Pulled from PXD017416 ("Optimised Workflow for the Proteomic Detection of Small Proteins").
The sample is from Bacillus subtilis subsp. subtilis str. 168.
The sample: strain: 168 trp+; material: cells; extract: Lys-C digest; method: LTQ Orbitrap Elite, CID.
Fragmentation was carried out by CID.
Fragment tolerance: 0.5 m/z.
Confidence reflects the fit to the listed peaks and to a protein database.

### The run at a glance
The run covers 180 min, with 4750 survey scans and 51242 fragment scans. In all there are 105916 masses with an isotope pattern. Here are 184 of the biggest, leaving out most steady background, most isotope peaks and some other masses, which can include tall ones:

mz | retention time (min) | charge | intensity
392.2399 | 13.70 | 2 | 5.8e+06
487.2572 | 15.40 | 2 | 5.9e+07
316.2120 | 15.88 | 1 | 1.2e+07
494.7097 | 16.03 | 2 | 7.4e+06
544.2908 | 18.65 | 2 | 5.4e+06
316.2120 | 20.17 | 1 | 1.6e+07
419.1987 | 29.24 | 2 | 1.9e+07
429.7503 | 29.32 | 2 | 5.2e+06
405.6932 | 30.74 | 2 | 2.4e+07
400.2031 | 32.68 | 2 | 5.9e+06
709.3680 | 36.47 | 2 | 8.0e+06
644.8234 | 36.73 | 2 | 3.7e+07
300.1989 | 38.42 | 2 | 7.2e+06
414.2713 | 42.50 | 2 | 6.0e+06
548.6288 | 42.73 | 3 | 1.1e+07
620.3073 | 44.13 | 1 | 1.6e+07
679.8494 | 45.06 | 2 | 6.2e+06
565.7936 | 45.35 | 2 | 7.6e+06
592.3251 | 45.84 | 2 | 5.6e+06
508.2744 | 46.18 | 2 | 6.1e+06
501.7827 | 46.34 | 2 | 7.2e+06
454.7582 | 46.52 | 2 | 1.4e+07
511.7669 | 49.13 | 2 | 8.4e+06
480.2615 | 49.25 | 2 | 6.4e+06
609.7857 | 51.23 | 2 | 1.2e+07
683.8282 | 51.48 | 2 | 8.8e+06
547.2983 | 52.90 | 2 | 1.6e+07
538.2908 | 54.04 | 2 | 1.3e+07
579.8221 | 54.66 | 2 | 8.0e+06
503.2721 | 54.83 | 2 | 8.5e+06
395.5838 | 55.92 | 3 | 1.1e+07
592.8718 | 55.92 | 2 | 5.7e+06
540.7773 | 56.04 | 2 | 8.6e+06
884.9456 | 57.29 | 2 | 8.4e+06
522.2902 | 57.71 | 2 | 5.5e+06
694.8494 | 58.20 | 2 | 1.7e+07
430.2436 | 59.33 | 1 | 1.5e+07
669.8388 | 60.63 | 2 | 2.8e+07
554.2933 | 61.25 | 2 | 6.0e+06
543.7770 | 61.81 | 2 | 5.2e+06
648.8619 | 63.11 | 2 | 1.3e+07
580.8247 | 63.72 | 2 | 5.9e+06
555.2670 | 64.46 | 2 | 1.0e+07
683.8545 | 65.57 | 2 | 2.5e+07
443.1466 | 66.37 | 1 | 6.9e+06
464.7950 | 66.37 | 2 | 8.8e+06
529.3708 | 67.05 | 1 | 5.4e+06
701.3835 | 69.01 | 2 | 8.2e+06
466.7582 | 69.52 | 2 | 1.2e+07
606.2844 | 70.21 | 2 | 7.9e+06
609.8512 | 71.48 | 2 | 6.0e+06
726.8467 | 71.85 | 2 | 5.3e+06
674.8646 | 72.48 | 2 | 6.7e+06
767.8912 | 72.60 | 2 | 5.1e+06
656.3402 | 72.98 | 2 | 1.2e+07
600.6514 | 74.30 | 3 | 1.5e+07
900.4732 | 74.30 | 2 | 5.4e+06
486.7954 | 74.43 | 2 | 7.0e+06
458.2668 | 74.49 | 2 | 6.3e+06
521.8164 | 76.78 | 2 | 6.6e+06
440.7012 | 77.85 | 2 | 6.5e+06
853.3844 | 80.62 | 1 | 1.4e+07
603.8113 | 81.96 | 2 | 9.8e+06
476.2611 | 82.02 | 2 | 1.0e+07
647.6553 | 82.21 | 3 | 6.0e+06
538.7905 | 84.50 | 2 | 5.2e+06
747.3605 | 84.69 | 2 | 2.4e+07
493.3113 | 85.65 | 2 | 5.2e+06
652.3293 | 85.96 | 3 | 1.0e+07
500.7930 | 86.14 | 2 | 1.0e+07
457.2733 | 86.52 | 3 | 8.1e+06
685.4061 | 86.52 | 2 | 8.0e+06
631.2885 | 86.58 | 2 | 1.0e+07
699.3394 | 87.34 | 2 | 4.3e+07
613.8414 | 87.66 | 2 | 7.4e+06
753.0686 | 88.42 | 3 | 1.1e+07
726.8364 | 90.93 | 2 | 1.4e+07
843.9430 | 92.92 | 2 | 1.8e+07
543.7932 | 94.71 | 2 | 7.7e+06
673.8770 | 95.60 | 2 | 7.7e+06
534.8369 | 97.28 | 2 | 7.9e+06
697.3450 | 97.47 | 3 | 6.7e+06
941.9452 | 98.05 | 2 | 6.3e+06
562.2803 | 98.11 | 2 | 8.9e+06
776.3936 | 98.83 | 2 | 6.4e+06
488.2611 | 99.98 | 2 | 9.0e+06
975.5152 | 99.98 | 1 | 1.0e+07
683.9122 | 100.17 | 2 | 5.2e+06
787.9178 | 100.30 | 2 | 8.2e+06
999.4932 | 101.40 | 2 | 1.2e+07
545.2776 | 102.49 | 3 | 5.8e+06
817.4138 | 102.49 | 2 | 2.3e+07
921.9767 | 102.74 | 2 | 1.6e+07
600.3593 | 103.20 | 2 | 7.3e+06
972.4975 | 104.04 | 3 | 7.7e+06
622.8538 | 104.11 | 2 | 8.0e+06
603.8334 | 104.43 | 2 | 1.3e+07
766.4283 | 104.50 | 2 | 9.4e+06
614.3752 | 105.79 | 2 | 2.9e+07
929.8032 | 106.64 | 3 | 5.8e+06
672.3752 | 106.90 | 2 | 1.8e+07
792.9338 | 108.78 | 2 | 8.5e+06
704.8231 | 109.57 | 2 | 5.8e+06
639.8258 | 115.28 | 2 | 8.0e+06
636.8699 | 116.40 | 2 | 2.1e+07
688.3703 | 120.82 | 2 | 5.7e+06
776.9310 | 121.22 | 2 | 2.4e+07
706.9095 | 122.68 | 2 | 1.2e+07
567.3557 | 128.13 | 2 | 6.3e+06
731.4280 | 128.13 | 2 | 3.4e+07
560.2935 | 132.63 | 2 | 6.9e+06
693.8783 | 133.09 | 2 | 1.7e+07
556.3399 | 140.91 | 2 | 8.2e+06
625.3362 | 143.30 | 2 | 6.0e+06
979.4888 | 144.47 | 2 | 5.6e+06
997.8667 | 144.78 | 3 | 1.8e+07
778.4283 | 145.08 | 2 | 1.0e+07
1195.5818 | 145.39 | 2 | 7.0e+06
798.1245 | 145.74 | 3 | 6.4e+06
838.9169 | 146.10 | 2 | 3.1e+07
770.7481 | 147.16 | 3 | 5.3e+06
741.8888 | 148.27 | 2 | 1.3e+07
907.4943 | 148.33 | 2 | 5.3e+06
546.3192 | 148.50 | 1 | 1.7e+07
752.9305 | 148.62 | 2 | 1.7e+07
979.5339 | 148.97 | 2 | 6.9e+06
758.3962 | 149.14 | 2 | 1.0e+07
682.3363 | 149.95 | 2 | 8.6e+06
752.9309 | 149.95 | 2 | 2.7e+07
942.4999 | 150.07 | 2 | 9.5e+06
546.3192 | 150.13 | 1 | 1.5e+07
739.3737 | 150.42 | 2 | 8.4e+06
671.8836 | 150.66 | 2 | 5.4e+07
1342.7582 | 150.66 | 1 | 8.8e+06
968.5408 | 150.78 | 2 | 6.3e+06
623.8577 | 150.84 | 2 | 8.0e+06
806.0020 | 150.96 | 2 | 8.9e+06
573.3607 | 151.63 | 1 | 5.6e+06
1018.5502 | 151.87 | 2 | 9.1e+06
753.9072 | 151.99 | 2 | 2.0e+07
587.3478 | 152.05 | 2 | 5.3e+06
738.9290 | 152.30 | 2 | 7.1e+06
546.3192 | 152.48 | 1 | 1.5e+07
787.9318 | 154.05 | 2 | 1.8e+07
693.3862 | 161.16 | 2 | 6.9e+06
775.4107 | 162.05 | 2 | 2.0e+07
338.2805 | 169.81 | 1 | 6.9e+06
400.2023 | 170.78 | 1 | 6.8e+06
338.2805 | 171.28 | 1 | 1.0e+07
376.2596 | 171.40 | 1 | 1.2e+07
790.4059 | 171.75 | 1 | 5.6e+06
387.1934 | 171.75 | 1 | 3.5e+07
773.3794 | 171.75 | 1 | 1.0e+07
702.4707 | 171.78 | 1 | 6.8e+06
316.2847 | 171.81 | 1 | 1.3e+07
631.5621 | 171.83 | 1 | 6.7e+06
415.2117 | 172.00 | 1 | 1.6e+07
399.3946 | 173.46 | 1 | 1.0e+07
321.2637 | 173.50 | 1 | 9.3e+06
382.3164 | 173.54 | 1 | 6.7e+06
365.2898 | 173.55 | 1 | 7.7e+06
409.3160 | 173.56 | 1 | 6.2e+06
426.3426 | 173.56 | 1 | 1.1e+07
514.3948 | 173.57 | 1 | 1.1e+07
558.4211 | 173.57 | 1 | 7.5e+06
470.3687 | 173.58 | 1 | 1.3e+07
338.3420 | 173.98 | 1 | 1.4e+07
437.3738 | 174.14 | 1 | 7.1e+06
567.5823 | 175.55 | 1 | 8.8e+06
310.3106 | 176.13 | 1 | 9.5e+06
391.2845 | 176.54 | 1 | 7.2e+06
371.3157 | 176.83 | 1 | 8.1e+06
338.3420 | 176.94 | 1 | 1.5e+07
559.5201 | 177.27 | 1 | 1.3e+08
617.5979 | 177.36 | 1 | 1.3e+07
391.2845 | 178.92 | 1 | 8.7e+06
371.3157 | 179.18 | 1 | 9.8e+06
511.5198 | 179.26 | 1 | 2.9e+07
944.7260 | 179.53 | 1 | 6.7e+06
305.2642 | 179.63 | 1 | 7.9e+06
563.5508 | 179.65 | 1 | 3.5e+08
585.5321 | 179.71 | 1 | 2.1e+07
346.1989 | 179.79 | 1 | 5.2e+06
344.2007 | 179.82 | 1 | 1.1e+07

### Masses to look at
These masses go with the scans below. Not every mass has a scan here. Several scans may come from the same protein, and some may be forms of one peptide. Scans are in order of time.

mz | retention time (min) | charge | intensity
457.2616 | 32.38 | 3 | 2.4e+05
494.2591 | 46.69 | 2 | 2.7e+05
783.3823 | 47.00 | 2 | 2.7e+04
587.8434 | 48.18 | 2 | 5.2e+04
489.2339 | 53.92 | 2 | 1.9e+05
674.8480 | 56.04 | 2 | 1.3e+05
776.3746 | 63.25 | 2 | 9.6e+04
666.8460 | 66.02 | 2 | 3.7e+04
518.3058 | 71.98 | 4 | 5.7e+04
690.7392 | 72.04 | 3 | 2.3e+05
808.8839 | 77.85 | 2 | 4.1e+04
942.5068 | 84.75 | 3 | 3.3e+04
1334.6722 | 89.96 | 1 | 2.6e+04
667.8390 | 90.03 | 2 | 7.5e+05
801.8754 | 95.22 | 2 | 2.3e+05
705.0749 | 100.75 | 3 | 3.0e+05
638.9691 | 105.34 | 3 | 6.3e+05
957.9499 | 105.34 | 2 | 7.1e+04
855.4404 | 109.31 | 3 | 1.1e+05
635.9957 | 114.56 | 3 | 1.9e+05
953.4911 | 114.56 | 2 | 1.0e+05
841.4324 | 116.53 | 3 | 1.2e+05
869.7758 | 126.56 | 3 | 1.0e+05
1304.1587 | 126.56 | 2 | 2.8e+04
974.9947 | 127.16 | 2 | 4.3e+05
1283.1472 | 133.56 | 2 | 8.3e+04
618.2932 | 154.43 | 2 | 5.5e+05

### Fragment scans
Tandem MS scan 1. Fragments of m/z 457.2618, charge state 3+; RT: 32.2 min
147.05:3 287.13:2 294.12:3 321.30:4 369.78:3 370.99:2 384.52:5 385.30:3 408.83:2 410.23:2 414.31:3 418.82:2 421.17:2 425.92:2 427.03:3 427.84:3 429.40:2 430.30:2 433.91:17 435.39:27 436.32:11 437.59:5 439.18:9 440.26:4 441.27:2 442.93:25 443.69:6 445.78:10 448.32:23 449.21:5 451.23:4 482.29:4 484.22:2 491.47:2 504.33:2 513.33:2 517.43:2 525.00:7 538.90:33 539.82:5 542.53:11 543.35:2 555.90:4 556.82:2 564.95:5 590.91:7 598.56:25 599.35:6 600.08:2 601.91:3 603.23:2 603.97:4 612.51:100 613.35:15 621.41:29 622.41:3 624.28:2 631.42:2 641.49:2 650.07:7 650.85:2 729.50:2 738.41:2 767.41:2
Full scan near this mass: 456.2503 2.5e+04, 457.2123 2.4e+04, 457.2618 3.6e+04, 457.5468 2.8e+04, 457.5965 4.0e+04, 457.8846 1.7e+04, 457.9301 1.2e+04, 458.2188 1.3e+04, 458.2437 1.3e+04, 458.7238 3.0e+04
Fragment assignments:
ion	m/z
y1	147.05
y2	294.12
y4	504.33
y6	729.50
y9^2+	542.53
b5^2+	321.30
b6	738.41
b6^2+	369.78
b7^2+	433.91
b8^2+	482.29
b9^2+	538.90
b10^2+	612.51
Putative peptide: [+43.0058]-SRPTRPQPLFK (probable)
Protein: CTP synthase (pyrG, P13242)

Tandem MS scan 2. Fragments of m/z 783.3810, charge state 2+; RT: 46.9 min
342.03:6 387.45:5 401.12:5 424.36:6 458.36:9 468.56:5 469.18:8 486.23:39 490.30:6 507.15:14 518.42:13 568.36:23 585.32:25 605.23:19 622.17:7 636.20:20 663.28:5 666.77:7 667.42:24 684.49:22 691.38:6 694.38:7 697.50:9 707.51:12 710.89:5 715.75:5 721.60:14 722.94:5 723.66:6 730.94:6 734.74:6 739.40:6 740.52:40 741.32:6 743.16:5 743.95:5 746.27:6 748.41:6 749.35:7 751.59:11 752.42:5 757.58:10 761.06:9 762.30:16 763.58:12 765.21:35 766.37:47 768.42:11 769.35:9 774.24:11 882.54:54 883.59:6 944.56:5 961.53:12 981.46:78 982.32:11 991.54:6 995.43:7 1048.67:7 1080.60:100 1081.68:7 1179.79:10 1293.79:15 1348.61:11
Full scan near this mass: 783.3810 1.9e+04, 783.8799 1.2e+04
Fragment assignments:
ion	m/z
y5	518.42
y6	605.23
y7	768.42
y8	882.54
y9	981.46
y10	1080.60
y11	1179.79
y12	1293.79
b5	486.23
b6	585.32
b7	684.49
b9	961.53
b10	1048.67
b13	1348.61
b5-NH3	469.18
b6-NH3	568.36
b7-NH3	667.42
b9-NH3	944.56
a5	458.36
prec-H2O^2+	774.24
y8 isotope	883.59
y9 isotope	982.32
y10 isotope	1081.68
Putative peptide: [+57.0215]-SGANVVVNYSGNEAK (possible)
Protein: 3-oxoacyl-[acyl-carrier-protein] reductase FabG (fabG, P51831), if the peptide is right

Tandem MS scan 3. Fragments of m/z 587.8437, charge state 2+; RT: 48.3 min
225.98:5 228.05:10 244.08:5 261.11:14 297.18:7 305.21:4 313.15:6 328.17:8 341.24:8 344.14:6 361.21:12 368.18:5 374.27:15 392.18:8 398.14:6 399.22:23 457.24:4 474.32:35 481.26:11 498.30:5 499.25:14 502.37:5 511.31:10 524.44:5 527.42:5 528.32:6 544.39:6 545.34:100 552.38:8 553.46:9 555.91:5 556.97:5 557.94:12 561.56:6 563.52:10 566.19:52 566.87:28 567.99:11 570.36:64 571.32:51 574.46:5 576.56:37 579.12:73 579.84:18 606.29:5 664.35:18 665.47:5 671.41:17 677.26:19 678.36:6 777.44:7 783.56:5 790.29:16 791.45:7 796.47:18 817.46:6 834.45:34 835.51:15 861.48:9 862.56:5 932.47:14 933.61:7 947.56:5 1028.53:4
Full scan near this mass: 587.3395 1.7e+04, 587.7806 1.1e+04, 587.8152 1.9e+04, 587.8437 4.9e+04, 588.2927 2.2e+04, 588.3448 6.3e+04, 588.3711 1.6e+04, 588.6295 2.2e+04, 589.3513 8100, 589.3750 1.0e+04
Fragment assignments:
ion	m/z
y3	305.21
y4	392.18
y5	563.52
y6	664.35
y7	777.44
y8	834.45
y9	947.56
y9^2+	474.32
y11^2+	552.38
b3	228.05
b4	341.24
b5	398.14
b6	511.31
b8	783.56
y4-H2O	374.27
y5-H2O	545.34
y8-NH3	817.46
a4	313.15
prec-H2O^2+	579.12
y6 isotope	665.47
y8 isotope	835.51
Putative peptide: AGVIGLTK[+43.0058]SSAK (probable)
Protein: 3-oxoacyl-[acyl-carrier-protein] reductase FabG (fabG, P51831)

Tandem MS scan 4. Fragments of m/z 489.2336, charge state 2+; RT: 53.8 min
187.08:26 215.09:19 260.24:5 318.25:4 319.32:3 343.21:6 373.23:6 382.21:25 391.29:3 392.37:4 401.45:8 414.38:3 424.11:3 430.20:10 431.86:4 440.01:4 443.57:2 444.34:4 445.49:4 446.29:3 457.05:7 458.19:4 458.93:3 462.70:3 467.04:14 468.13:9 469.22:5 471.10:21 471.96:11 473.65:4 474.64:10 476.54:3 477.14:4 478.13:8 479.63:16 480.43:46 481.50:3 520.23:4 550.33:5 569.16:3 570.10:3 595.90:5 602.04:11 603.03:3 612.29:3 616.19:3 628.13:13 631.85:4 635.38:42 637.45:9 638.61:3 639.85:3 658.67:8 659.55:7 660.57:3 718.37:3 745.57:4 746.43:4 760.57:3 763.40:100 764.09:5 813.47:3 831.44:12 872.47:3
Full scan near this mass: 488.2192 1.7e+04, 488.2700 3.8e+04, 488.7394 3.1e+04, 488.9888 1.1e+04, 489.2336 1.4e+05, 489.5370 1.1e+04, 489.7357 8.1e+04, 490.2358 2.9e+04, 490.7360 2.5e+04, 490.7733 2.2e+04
Fragment assignments:
ion	m/z
y2	260.24
y3	391.29
y4	520.23
y5	635.38
y6	763.40
y6^2+	382.21
b2	215.09
b3	343.21
b6	718.37
b7	831.44
y6-NH3	746.43
b7-H2O	813.47
a2	187.08
a4	430.20
prec-H2O^2+	480.43
Putative peptide: DVQDEMLK (confident)
Protein: 3-oxoacyl-[acyl-carrier-protein] reductase FabG (fabG, P51831)

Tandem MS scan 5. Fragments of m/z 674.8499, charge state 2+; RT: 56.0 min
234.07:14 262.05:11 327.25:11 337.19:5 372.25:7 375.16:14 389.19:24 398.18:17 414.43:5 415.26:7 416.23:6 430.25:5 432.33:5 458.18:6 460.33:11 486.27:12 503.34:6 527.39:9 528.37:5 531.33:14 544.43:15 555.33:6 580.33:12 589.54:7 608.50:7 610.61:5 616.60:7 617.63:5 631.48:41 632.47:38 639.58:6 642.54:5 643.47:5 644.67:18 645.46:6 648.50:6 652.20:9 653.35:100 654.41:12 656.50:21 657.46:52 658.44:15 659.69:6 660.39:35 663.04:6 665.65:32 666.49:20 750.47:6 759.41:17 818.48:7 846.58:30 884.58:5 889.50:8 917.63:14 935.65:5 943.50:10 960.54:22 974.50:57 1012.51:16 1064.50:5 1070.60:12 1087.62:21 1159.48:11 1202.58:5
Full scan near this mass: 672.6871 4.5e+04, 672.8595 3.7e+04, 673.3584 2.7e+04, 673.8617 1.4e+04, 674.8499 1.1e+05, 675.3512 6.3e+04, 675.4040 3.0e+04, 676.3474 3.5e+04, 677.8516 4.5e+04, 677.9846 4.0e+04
Fragment assignments:
ion	m/z
y3	389.19
y4	460.33
y5	531.33
y6	660.39
y7	759.41
y8	846.58
y9	917.63
y10	974.50
y11	1087.62
y11^2+	544.43
b2	262.05
b3	375.16
b4	432.33
b5	503.34
b8	818.48
b9	889.50
b10	960.54
b12	1202.58
y3-NH3	372.25
y11-NH3	1070.60
b5-NH3	486.27
a2	234.07
prec-H2O^2+	665.65
Putative peptide: [+57.0215]-GFIGASVEAANQK (likely)
Protein: CTP synthase (pyrG, P13242), if the peptide is right

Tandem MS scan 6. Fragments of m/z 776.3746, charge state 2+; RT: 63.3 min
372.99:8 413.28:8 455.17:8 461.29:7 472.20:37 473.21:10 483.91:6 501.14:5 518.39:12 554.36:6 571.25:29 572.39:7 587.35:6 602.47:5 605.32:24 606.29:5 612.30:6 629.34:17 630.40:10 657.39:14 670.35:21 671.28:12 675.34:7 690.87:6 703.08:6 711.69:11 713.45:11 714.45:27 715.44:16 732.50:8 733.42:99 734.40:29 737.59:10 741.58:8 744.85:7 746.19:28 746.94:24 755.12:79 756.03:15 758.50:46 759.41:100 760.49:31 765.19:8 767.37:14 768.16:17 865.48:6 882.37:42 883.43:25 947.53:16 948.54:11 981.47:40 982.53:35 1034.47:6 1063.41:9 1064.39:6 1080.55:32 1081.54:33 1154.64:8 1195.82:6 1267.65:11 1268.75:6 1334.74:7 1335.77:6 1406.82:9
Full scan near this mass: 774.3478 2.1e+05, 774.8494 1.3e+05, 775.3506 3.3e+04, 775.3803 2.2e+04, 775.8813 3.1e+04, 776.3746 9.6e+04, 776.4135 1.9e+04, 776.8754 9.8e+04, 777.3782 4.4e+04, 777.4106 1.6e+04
Fragment assignments:
ion	m/z
y4	461.29
y5	518.39
y6	605.32
y8	882.37
y9	981.47
y10	1080.55
y14^2+	711.69
b5	472.20
b6	571.25
b7	670.35
b9	947.53
b10	1034.47
b13	1334.74
y5-NH3	501.14
y6-H2O	587.35
y8-NH3	865.48
b5-NH3	455.17
b6-NH3	554.36
b5 isotope	473.21
b6 isotope	572.39
y6 isotope	606.29
b7 isotope	671.28
y8 isotope	883.43
b9 isotope	948.54
b13 isotope	1335.77
Putative peptide: [+43.0058]-SGANVVVNYSGNEAK (likely)
Protein: 3-oxoacyl-[acyl-carrier-protein] reductase FabG (fabG, P51831), if the peptide is right

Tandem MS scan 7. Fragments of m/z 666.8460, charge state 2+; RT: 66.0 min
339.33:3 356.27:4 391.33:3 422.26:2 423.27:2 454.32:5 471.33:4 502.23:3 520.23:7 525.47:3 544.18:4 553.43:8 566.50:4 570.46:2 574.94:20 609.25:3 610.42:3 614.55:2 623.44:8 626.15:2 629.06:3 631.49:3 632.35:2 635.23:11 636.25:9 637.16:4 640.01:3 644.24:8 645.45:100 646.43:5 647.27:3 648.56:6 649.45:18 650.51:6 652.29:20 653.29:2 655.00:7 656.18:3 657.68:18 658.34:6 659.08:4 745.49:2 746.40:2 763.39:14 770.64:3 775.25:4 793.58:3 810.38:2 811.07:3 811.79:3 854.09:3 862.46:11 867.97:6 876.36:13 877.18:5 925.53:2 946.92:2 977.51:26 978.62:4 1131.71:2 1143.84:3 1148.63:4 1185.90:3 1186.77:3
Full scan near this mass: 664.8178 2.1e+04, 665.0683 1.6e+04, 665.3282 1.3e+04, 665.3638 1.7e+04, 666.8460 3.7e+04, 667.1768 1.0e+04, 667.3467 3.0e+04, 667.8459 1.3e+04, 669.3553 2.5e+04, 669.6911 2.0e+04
Relative to scan 4, the neutral mass is about 355.22 Da heavier. Shared peaks include that scan's y3, y4, y5 and y6. Shifted by that mass: scan 4's b2 to 570.46 (b5 here).
Fragment assignments:
ion	m/z
y3	391.33
y4	520.23
y5	635.23
y6	763.39
y7	862.46
y8	977.51
y9	1148.63
y9^2+	574.94
b3	356.27
b4	471.33
b5	570.46
y6-NH3	746.40
b3-NH3	339.33
b4-NH3	454.32
b8-NH3	925.53
prec-H2O^2+	657.68
y8 isotope	978.62
Putative peptide: LAK[+43.0058]DVQDEMLK (probable)
Protein: 3-oxoacyl-[acyl-carrier-protein] reductase FabG (fabG, P51831)

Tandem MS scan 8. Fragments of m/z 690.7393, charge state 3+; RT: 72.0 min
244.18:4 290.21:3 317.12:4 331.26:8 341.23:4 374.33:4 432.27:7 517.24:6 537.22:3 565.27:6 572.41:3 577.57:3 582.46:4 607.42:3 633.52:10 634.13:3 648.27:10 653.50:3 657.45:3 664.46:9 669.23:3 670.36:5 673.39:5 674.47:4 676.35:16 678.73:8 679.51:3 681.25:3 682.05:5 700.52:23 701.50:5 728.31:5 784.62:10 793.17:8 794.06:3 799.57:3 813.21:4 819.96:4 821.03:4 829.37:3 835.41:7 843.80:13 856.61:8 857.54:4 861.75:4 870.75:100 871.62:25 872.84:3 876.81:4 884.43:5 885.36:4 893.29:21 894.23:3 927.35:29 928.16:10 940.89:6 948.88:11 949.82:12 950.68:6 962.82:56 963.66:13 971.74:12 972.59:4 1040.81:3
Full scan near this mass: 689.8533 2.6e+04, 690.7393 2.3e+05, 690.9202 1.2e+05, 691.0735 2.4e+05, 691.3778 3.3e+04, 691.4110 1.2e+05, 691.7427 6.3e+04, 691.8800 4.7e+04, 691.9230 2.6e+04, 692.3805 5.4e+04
Fragment assignments:
ion	m/z
y3	331.26
y12^2+	607.42
y16^2+	793.17
y17^2+	843.80
y18^2+	893.29
y19^2+	949.82
y19^3+	633.52
b14^2+	664.46
b18^2+	870.75
b19^2+	927.35
b20^2+	962.82
y13-H2O^2+	676.35
Putative peptide: TAIVTGASRGIGRSIALDLAK (confident)
Protein: 3-oxoacyl-[acyl-carrier-protein] reductase FabG (fabG, P51831)

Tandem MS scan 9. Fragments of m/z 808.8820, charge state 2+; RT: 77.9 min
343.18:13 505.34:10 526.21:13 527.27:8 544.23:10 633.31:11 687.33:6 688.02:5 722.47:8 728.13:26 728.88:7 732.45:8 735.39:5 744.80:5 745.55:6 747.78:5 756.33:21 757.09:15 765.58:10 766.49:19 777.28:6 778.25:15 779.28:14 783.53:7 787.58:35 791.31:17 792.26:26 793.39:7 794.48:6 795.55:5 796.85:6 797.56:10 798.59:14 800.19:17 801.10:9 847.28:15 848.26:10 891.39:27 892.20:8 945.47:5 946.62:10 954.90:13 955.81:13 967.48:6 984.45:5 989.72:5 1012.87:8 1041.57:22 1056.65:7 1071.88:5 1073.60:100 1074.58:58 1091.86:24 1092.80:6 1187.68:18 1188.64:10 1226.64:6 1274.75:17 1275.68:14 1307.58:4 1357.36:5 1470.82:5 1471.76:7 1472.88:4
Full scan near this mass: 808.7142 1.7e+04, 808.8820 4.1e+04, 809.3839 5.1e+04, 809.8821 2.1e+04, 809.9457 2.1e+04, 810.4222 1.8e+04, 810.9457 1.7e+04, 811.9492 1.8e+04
Fragment assignments:
ion	m/z
y4	505.34
y5	633.31
y6	732.45
y7	847.28
y9	1073.60
y10	1187.68
y11	1274.75
y12^2+	687.33
y13^2+	744.80
b3	343.18
b5	544.23
b9	984.45
b11	1226.64
y9-NH3	1056.65
y13-NH3	1471.76
b5-H2O	526.21
b9-NH3	967.48
prec-H2O^2+	800.19
y7 isotope	848.26
y9 isotope	1074.58
y10 isotope	1188.64
y11 isotope	1275.68
y13-NH3 isotope	1472.88
Putative peptide: [+57.0215]-ADVSNPEDVQNMIK (likely)
Protein: 3-oxoacyl-[acyl-carrier-protein] reductase FabG (fabG, P51831), if the peptide is right

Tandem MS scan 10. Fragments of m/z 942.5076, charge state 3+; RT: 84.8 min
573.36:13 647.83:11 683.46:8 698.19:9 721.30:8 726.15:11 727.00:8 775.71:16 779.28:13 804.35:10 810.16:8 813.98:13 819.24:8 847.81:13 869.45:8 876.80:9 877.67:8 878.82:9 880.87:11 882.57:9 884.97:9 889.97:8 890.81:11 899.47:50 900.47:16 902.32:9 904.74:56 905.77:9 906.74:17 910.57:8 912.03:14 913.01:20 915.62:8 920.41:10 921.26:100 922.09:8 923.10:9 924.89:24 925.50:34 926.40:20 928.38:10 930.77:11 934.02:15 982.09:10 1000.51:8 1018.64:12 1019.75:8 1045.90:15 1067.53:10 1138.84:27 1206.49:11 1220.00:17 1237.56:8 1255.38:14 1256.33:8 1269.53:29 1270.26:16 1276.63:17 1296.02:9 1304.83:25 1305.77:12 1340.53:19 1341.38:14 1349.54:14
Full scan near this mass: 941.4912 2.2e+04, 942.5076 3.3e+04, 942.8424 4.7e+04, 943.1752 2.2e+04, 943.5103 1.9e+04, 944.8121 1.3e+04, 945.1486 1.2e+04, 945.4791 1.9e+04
Fragment assignments:
ion	m/z
y9	921.26
y10	1018.64
y13	1276.63
b12^2+	647.83
b14^2+	726.15
b15^2+	775.71
b16^2+	819.24
b18^2+	904.74
b21^2+	1045.90
b22^3+	721.30
b24^2+	1220.00
b25^2+	1269.53
b26^2+	1304.83
b27^2+	1340.53
y10-H2O	1000.51
y9 isotope	922.09
y10 isotope	1019.75
Putative peptide: [-17.0265]-QRSGRIINVSSIVGVSGNPGQANYVAAK (probable)
Protein: 3-oxoacyl-[acyl-carrier-protein] reductase FabG (fabG, P51831)

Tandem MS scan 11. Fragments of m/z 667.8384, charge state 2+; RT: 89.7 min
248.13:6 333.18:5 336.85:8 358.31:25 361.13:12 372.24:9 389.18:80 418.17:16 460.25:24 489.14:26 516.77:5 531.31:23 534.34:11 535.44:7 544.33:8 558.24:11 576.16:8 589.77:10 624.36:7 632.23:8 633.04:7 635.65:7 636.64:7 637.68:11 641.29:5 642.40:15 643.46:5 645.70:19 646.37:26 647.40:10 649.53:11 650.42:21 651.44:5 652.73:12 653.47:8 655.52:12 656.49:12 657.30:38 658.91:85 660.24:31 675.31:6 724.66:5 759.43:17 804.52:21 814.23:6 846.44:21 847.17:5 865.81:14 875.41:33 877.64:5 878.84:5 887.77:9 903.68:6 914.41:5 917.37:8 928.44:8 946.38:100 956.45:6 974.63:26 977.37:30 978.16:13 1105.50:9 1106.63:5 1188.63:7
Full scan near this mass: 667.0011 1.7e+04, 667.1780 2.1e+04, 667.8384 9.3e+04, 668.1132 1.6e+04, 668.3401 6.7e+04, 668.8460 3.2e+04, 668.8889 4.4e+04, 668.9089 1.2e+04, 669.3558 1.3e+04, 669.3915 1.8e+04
Fragment assignments:
ion	m/z
y3	389.18
y4	460.25
y5	531.31
y6	660.24
y7	759.43
y8	846.44
y9	917.37
y11^2+	544.33
b2	248.13
b3	361.13
b4	418.17
b5	489.14
b6	576.16
b7	675.31
b8	804.52
b9	875.41
b10	946.38
b12	1188.63
y10-H2O	956.45
b6-H2O	558.24
b7-H2O	657.30
b10-H2O	928.44
a3	333.18
prec-H2O^2+	658.91
Putative peptide: [+43.0058]-GFIGASVEAANQK (probable)
Protein: CTP synthase (pyrG, P13242)

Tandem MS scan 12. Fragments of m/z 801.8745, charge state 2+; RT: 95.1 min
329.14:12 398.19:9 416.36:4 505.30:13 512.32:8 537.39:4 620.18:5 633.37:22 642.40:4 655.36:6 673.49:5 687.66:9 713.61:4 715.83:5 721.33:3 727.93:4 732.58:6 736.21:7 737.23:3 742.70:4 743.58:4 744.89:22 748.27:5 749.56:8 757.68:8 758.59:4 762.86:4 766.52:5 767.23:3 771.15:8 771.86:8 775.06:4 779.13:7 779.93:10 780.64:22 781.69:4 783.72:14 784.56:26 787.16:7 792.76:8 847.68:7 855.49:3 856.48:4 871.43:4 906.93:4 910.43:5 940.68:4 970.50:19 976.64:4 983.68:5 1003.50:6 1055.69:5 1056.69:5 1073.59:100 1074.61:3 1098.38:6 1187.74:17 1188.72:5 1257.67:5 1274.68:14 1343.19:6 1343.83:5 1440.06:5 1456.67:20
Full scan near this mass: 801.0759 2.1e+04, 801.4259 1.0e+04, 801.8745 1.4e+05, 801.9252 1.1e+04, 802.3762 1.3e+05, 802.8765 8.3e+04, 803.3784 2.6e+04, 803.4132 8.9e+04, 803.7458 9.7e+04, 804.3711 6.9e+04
Fragment assignments:
ion	m/z
y4	505.30
y5	633.37
y6	732.58
y8	976.64
y9	1073.59
y9^2+	537.39
y10	1187.74
y11	1274.68
y12^2+	687.66
y13^2+	744.89
b3	329.14
b4	416.36
b8	871.43
b9	970.50
b10	1098.38
b13	1456.67
y11-NH3	1257.67
b4-H2O	398.19
b5-H2O	512.32
prec-H2O^2+	792.76
y9 isotope	1074.61
y10 isotope	1188.72
Putative peptide: [+43.0058]-ADVSNPEDVQNMIK (probable)
Protein: 3-oxoacyl-[acyl-carrier-protein] reductase FabG (fabG, P51831)

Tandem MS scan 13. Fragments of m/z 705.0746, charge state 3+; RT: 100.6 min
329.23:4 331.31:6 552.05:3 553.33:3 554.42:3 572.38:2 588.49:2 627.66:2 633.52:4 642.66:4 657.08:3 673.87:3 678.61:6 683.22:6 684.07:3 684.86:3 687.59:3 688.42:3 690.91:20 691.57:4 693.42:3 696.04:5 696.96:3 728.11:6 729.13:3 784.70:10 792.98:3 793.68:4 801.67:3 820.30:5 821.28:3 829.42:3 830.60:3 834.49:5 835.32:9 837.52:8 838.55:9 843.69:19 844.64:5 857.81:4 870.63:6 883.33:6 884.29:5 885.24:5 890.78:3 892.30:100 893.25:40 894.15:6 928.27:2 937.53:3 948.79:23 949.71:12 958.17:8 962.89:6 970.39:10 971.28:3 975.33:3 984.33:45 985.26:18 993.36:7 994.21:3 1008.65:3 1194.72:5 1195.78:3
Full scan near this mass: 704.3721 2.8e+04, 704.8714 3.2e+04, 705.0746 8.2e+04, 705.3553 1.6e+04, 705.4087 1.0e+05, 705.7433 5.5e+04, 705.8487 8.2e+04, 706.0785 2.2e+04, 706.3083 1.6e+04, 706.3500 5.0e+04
Compared with scan 8, the neutral mass is about 43.01 Da heavier. Shared peaks include that scan's y3, y16^2+ and y17^2+. Moved by the same mass, divided by the ion's charge: that scan's b18^2+ to 892.30, b19^2+ to 948.79, b20^2+ to 984.33.
Fragment assignments:
ion	m/z
y3	331.31
y16^2+	792.98
y17^2+	843.69
b3	329.23
b18^2+	892.30
b19^2+	948.79
b20^2+	984.33
y17-NH3^2+	835.32
Putative peptide: [+43.0058]-TAIVTGASRGIGRSIALDLAK (probable)
Protein: 3-oxoacyl-[acyl-carrier-protein] reductase FabG (fabG, P51831)

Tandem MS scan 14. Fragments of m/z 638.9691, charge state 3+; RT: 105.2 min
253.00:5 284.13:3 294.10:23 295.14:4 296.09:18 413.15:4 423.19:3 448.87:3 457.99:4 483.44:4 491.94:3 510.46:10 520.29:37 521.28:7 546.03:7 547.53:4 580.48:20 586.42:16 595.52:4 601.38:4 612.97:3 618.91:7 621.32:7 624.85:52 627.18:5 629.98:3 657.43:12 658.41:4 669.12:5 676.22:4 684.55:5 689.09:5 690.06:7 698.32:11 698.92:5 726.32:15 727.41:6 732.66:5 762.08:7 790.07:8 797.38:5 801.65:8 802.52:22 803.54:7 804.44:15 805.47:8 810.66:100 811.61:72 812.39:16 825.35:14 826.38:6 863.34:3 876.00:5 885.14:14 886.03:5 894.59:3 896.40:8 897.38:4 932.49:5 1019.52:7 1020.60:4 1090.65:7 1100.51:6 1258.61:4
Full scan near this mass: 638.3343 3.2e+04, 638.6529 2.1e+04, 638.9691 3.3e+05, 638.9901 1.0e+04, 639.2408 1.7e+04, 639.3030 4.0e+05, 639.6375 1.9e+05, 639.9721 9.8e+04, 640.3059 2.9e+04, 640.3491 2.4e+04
Fragment assignments:
ion	m/z
y2	294.10
y3	423.19
y4	520.29
y5	657.43
y6	804.44
y7	932.49
y8	1019.52
y8^2+	510.46
y9	1090.65
y10^2+	595.52
y12^2+	762.08
y13^2+	810.66
b2	296.09
b5	726.32
b6	825.35
b6^2+	413.15
b7	896.40
b7^2+	448.87
b10	1258.61
b10^2+	629.98
b14^2+	885.14
b13-H2O^2+	802.52
a6	797.38
y10-H2O^2+ or y14^3+	586.42
b11^2+ or a5	698.32
y4 isotope	521.28
y5 isotope	658.41
b5 isotope	727.41
y6 isotope	805.47
b6 isotope	826.38
b7 isotope	897.38
y8 isotope	1020.60
Putative peptide: [+43.0058]-DHPWFVASQFHPEFK (probable)
Protein: CTP synthase (pyrG, P13242)

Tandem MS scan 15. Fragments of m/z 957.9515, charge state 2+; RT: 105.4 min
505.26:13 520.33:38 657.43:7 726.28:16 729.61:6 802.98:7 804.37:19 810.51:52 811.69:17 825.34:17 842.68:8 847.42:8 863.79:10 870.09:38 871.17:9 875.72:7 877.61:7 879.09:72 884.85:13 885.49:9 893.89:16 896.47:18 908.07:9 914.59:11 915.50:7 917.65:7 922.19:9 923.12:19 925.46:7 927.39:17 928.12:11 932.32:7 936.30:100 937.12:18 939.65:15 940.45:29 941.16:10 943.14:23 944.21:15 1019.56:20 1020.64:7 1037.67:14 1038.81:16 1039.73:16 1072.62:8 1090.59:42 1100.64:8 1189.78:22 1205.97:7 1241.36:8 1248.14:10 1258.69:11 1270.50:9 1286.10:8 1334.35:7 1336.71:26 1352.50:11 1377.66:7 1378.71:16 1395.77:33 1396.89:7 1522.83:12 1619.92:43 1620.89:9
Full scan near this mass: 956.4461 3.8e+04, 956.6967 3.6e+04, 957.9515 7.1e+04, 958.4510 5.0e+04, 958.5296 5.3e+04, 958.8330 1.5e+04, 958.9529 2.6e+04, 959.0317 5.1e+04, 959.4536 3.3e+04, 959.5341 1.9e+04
The same neutral mass as scan 14, in a different charge state and at about the same time. Recurring here: that scan's b10, y4, y5, y6, y7, y8, y9 and y13^2+.
Fragment assignments:
ion	m/z
y4	520.33
y5	657.43
y6	804.37
y7	932.32
y8	1019.56
y9	1090.59
y10	1189.78
y11	1336.71
y12	1522.83
y13	1619.92
y13^2+	810.51
y14^2+	879.09
b5	726.28
b6	825.34
b7	896.47
b10	1258.69
b11	1395.77
y7-H2O	914.59
y9-H2O	1072.62
y14-H2O^2+	870.09
b11-H2O	1377.66
b11-NH3	1378.71
y8 isotope	1020.64
b11 isotope	1396.89
y13 isotope	1620.89
Putative peptide: [+43.0058]-DHPWFVASQFHPEFK (likely)
Protein: CTP synthase (pyrG, P13242), if the peptide is right

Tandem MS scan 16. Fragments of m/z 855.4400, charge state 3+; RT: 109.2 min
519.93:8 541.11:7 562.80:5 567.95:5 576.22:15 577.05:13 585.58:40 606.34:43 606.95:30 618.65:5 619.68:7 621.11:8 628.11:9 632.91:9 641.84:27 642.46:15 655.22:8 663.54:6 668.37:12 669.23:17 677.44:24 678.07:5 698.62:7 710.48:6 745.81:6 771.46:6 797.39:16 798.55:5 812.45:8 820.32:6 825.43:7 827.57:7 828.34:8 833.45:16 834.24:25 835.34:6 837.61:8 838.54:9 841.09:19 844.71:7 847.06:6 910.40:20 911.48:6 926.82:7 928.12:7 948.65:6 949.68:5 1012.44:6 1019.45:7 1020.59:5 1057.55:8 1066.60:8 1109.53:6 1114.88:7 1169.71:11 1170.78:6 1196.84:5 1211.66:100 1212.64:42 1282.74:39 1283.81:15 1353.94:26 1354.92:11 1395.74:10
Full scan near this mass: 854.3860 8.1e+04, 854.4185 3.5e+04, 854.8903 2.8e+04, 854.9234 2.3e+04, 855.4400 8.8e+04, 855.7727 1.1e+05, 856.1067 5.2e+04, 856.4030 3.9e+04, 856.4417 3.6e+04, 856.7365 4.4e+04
Fragment assignments:
ion	m/z
y6	710.48
y7	797.39
y8	910.40
y9	1057.55
y11	1211.66
y11^2+	606.34
y13	1395.74
y13^2+	698.62
y23^3+	812.45
b11	1169.71
b11^2+	585.58
b13	1353.94
b13^2+	677.44
b16^2+	828.34
b18^2+	928.12
b13-H2O^2+	668.37
b12-H2O^2+ or y12-H2O^2+	632.91
y12^2+ or b12^2+	641.84
b12 or y12	1282.74
y7 isotope	798.55
y8 isotope	911.48
b11 isotope	1170.78
y11 isotope	1212.64
b13 isotope	1354.92
Putative peptide: ELASRNITVNAIAPGFISTDMTDK (probable)
Protein: 3-oxoacyl-[acyl-carrier-protein] reductase FabG (fabG, P51831)

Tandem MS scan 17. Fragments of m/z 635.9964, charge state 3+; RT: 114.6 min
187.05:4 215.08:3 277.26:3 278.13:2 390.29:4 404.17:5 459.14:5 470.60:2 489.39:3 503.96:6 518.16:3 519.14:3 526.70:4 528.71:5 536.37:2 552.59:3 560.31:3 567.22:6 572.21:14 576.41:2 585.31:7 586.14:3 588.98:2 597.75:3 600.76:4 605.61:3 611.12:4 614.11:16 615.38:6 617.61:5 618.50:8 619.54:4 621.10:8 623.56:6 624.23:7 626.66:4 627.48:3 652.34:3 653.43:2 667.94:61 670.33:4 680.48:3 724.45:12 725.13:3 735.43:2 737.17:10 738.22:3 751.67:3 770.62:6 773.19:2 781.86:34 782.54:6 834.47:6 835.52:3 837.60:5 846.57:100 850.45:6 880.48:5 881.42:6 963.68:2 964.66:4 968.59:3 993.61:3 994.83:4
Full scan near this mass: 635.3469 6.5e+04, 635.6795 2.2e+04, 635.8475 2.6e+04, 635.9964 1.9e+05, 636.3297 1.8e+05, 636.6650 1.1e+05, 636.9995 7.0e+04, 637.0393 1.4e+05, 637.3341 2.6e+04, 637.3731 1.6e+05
Fragment assignments:
ion	m/z
y3	404.17
y4	567.22
y6	737.17
y7	850.45
y9^2+	560.31
y12^2+	667.94
y13^2+	724.45
y14^2+	781.86
y15^2+	846.57
b2	215.08
b4	459.14
b5	572.21
b10^2+	528.71
b11^2+	585.31
b12^2+	614.11
b13^2+	670.33
b16^2+	880.48
a2	187.05
y6 isotope	738.22
Putative peptide: DVEDLGGTLRLGLYPC[+57.0215]K (confident)
Protein: CTP synthase (pyrG, P13242)

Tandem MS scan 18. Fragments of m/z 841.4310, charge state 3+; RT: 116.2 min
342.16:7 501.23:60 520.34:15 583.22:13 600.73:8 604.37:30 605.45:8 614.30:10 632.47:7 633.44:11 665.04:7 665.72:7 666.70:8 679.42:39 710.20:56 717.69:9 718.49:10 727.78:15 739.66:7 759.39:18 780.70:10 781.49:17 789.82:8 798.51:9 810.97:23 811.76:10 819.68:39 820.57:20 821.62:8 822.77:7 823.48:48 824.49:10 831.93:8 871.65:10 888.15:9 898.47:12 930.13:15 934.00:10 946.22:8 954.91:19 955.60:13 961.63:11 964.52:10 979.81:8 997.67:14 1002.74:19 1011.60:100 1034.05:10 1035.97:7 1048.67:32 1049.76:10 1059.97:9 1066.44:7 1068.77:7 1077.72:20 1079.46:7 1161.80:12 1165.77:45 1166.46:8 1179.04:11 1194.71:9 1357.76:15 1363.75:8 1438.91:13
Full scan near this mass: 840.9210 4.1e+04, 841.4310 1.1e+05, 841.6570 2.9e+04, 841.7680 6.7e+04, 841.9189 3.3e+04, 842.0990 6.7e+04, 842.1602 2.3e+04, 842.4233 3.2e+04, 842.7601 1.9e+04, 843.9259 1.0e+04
Fragment assignments:
ion	m/z
y4	501.23
y5	614.30
y8	955.60
y9	1068.77
y10	1165.77
y11^2+	665.04
y15^2+	871.65
b8	781.49
b11	1066.44
b12	1194.71
b13	1357.76
b13^2+	679.42
b17^2+	898.47
b18^2+	954.91
b19^2+	1011.60
b20^2+	1059.97
b11-H2O	1048.67
b18-H2O^2+	946.22
b19-H2O^2+	1002.74
b14^2+ or y6	727.78
b11-H2O isotope	1049.76
Putative peptide: GAHSAEIDPSTQYPIIDLLPEQK (confident)
Protein: CTP synthase (pyrG, P13242)

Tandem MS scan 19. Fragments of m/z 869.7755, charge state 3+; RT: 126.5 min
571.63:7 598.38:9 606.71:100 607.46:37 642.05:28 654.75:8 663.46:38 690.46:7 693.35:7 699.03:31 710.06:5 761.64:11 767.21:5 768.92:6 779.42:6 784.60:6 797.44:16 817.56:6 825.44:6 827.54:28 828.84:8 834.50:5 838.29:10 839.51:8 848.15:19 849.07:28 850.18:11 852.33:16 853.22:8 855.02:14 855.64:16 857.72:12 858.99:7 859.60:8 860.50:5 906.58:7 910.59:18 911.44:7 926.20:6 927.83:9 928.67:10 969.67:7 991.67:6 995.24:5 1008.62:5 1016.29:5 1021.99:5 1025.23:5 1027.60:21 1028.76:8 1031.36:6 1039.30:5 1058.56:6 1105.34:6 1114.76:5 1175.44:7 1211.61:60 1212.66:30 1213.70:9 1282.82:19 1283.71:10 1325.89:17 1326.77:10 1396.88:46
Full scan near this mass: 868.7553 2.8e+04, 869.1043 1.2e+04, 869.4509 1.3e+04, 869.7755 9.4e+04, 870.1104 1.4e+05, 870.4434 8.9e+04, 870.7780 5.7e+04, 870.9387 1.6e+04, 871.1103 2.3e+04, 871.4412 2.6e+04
Fragment assignments:
ion	m/z
y7	797.44
y8	910.59
y11	1211.61
y12	1282.82
y12^2+	642.05
b7	827.54
b8	928.67
b9	1027.60
b12	1325.89
b12^2+	663.46
b13	1396.88
y6-NH3	693.35
y7-H2O	779.42
y11^2+ or b11^2+	606.71
y8 isotope	911.44
b9 isotope	1028.76
y12 isotope	1283.71
b12 isotope	1326.77
Putative peptide: [+43.0058]-ELASRNITVNAIAPGFISTDMTDK (unlikely)
Protein: 3-oxoacyl-[acyl-carrier-protein] reductase FabG (fabG, P51831), if the peptide is right

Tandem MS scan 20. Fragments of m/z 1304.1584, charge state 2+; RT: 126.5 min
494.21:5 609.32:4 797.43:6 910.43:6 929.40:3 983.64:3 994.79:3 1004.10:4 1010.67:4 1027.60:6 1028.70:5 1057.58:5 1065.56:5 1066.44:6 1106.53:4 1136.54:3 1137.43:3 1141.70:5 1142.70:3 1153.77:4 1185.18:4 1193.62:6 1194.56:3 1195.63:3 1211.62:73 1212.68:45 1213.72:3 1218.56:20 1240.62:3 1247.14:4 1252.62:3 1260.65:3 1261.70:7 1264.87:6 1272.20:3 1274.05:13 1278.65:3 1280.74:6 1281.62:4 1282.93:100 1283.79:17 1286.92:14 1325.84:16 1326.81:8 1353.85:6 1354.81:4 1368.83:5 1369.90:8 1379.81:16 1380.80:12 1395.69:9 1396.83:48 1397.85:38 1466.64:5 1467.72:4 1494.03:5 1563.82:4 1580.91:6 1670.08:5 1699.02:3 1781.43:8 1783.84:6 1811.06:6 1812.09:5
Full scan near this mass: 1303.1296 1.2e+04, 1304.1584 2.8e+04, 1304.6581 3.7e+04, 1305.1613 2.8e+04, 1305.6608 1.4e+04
Against scan 16, the neutral mass is about 43.00 Da heavier. The peaks in common include that scan's y7, y9, y11 and y13. Shifted by that mass: that scan's b13 to 1396.83.
Fragment assignments:
ion	m/z
y4	494.21
y5	609.32
y7	797.43
y9	1057.58
y11	1211.62
y12	1282.93
y13	1395.69
y14	1466.64
y15	1580.91
y23^2+	1218.56
b9	1027.60
b10	1141.70
b12	1325.84
b13	1396.83
b14	1494.03
b17	1811.06
y11-H2O	1193.62
y15-NH3	1563.82
b9-NH3	1010.67
b13-NH3	1379.81
a13	1368.83
b9 isotope	1028.70
b10 isotope	1142.70
y12 isotope	1283.79
b12 isotope	1326.81
b13-NH3 isotope	1380.80
b13 isotope	1397.85
y14 isotope	1467.72
b17 isotope	1812.09
Putative peptide: [+43.0058]-ELASRNITVNAIAPGFISTDMTDK (likely)
Protein: 3-oxoacyl-[acyl-carrier-protein] reductase FabG (fabG, P51831), if the peptide is right

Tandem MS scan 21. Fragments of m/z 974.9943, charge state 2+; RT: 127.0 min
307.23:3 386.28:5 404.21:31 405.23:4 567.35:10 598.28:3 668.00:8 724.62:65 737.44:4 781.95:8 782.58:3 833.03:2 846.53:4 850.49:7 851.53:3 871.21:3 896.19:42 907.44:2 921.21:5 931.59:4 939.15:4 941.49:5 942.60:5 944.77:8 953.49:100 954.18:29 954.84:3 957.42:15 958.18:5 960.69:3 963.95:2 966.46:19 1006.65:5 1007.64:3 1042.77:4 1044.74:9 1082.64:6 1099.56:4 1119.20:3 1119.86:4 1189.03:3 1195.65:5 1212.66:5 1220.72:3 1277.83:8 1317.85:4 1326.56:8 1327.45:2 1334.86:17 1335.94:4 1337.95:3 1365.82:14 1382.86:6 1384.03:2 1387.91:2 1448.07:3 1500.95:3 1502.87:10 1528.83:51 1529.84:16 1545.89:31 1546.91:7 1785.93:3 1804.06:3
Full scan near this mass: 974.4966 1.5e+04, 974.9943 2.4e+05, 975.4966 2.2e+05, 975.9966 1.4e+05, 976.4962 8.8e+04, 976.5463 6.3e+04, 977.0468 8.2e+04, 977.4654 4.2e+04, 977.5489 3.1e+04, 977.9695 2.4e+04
Compared with scan 17, this peptide measures about 43.01 Da heavier. The peaks in common include scan 17's y3, y4, y6, y7, y12^2+, y13^2+, y14^2+ and y15^2+.
Fragment assignments:
ion	m/z
y2	307.23
y3	404.21
y4	567.35
y6	737.44
y7	850.49
y8	1006.65
y9	1119.86
y10	1220.72
y11	1277.83
y12	1334.86
y12^2+	668.00
y13^2+	724.62
y14^2+	781.95
y15^2+	846.53
y16^2+	896.19
b10	1099.56
b11	1212.66
b13	1382.86
b14	1545.89
y3-H2O	386.28
y12-NH3	1317.85
b10-NH3	1082.64
b11-NH3	1195.65
b13-NH3	1365.82
b14-NH3	1528.83
b16-NH3	1785.93
y3 isotope	405.23
y7 isotope	851.53
y8 isotope	1007.64
y12 isotope	1335.94
b13 isotope	1384.03
b14-NH3 isotope	1529.84
b14 isotope	1546.91
Putative peptide: [+43.0058]-DVEDLGGTLRLGLYPC[+57.0215]K (probable)
Protein: CTP synthase (pyrG, P13242)

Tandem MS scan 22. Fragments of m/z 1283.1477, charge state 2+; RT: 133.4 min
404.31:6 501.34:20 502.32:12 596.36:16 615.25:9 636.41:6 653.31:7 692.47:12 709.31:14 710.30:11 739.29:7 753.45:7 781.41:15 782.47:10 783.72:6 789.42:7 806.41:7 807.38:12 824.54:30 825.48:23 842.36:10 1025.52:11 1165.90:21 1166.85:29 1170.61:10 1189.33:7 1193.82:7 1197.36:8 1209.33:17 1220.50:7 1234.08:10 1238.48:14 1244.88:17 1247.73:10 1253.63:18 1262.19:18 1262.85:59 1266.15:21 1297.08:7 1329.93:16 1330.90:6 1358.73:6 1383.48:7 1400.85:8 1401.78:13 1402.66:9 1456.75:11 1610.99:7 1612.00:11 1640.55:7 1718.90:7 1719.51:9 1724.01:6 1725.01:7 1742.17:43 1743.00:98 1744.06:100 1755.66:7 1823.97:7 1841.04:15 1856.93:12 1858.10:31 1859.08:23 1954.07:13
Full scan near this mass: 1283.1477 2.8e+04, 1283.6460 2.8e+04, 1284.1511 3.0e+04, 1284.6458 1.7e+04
Fragment assignments:
ion	m/z
y3	404.31
y4	501.34
y7	842.36
y10	1165.90
y12	1456.75
y15	1742.17
y16	1856.93
b6	596.36
b7	709.31
b8	824.54
b13	1400.85
b15	1610.99
b8-H2O	806.41
b12-NH3	1220.50
Putative peptide: [+43.0058]-GAHSAEIDPSTQYPIIDLLPEQK (unlikely)
Protein: CTP synthase (pyrG, P13242), if the peptide is right

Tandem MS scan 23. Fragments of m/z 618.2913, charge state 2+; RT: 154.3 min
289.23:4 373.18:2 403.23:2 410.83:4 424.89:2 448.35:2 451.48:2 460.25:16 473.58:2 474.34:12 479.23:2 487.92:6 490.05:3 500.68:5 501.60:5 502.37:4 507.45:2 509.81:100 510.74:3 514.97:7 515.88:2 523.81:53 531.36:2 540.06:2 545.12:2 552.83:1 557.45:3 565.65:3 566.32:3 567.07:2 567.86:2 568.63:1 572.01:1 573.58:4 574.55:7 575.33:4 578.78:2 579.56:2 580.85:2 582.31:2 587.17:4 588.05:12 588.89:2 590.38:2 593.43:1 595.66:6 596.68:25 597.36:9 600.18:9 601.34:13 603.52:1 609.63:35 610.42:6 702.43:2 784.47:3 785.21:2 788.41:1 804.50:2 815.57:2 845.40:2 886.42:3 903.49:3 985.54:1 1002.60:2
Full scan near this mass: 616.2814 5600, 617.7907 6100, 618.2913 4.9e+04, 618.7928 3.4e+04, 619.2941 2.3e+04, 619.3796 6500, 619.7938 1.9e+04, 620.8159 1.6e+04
Fragment assignments: -
Putative peptide: no peptide assigned

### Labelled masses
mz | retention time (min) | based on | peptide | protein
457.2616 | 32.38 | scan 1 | [+43.0058]-SRPTRPQPLFK | pyrG
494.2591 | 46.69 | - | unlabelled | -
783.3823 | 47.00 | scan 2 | [+57.0215]-SGANVVVNYSGNEAK (uncertain) | fabG, if the peptide is right
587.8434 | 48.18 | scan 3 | AGVIGLTK[+43.0058]SSAK | fabG
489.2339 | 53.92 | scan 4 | DVQDEMLK | fabG
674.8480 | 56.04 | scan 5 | [+57.0215]-GFIGASVEAANQK (uncertain) | pyrG, if the peptide is right
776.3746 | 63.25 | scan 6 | [+43.0058]-SGANVVVNYSGNEAK (uncertain) | fabG, if the peptide is right
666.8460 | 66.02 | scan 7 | LAK[+43.0058]DVQDEMLK | fabG
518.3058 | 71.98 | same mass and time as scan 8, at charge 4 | TAIVTGASRGIGRSIALDLAK | fabG
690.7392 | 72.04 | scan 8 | TAIVTGASRGIGRSIALDLAK | fabG
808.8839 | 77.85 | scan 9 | [+57.0215]-ADVSNPEDVQNMIK (uncertain) | fabG, if the peptide is right
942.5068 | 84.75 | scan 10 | [-17.0265]-QRSGRIINVSSIVGVSGNPGQANYVAAK | fabG
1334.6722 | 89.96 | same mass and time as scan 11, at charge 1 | [+43.0058]-GFIGASVEAANQK | pyrG
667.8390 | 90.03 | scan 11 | [+43.0058]-GFIGASVEAANQK | pyrG
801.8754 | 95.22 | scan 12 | [+43.0058]-ADVSNPEDVQNMIK | fabG
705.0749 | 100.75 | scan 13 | [+43.0058]-TAIVTGASRGIGRSIALDLAK | fabG
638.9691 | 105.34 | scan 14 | [+43.0058]-DHPWFVASQFHPEFK | pyrG
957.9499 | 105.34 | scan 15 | [+43.0058]-DHPWFVASQFHPEFK (uncertain) | pyrG, if the peptide is right
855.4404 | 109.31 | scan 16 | ELASRNITVNAIAPGFISTDMTDK | fabG
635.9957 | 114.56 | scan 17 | DVEDLGGTLRLGLYPC[+57.0215]K | pyrG
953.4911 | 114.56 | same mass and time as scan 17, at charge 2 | DVEDLGGTLRLGLYPC[+57.0215]K | pyrG
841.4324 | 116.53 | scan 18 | GAHSAEIDPSTQYPIIDLLPEQK | pyrG
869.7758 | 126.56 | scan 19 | [+43.0058]-ELASRNITVNAIAPGFISTDMTDK (only a guess) | fabG, if the peptide is right
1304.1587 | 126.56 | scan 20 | [+43.0058]-ELASRNITVNAIAPGFISTDMTDK (uncertain) | fabG, if the peptide is right
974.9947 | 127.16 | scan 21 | [+43.0058]-DVEDLGGTLRLGLYPC[+57.0215]K | pyrG
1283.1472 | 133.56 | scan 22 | [+43.0058]-GAHSAEIDPSTQYPIIDLLPEQK (only a guess) | pyrG, if the peptide is right
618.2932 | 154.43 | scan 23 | unlabelled | -

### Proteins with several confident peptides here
- Scans 1, 11, 14, 17, 18 and 21: 5 peptides of CTP synthase (pyrG, P13242). These scans cover residues 400-439 and 497-535 of its 535 residues. Scans 5, 15 and 22 may belong here too.
- Scans 3, 4, 7, 8, 10, 12, 13 and 16: 7 peptides of 3-oxoacyl-[acyl-carrier-protein] reductase FabG (fabG, P51831). These scans cover residues 6-26, 61-74 and 131-205 of its 246 residues. Scans 2, 6, 9, 19 and 20 may belong here too.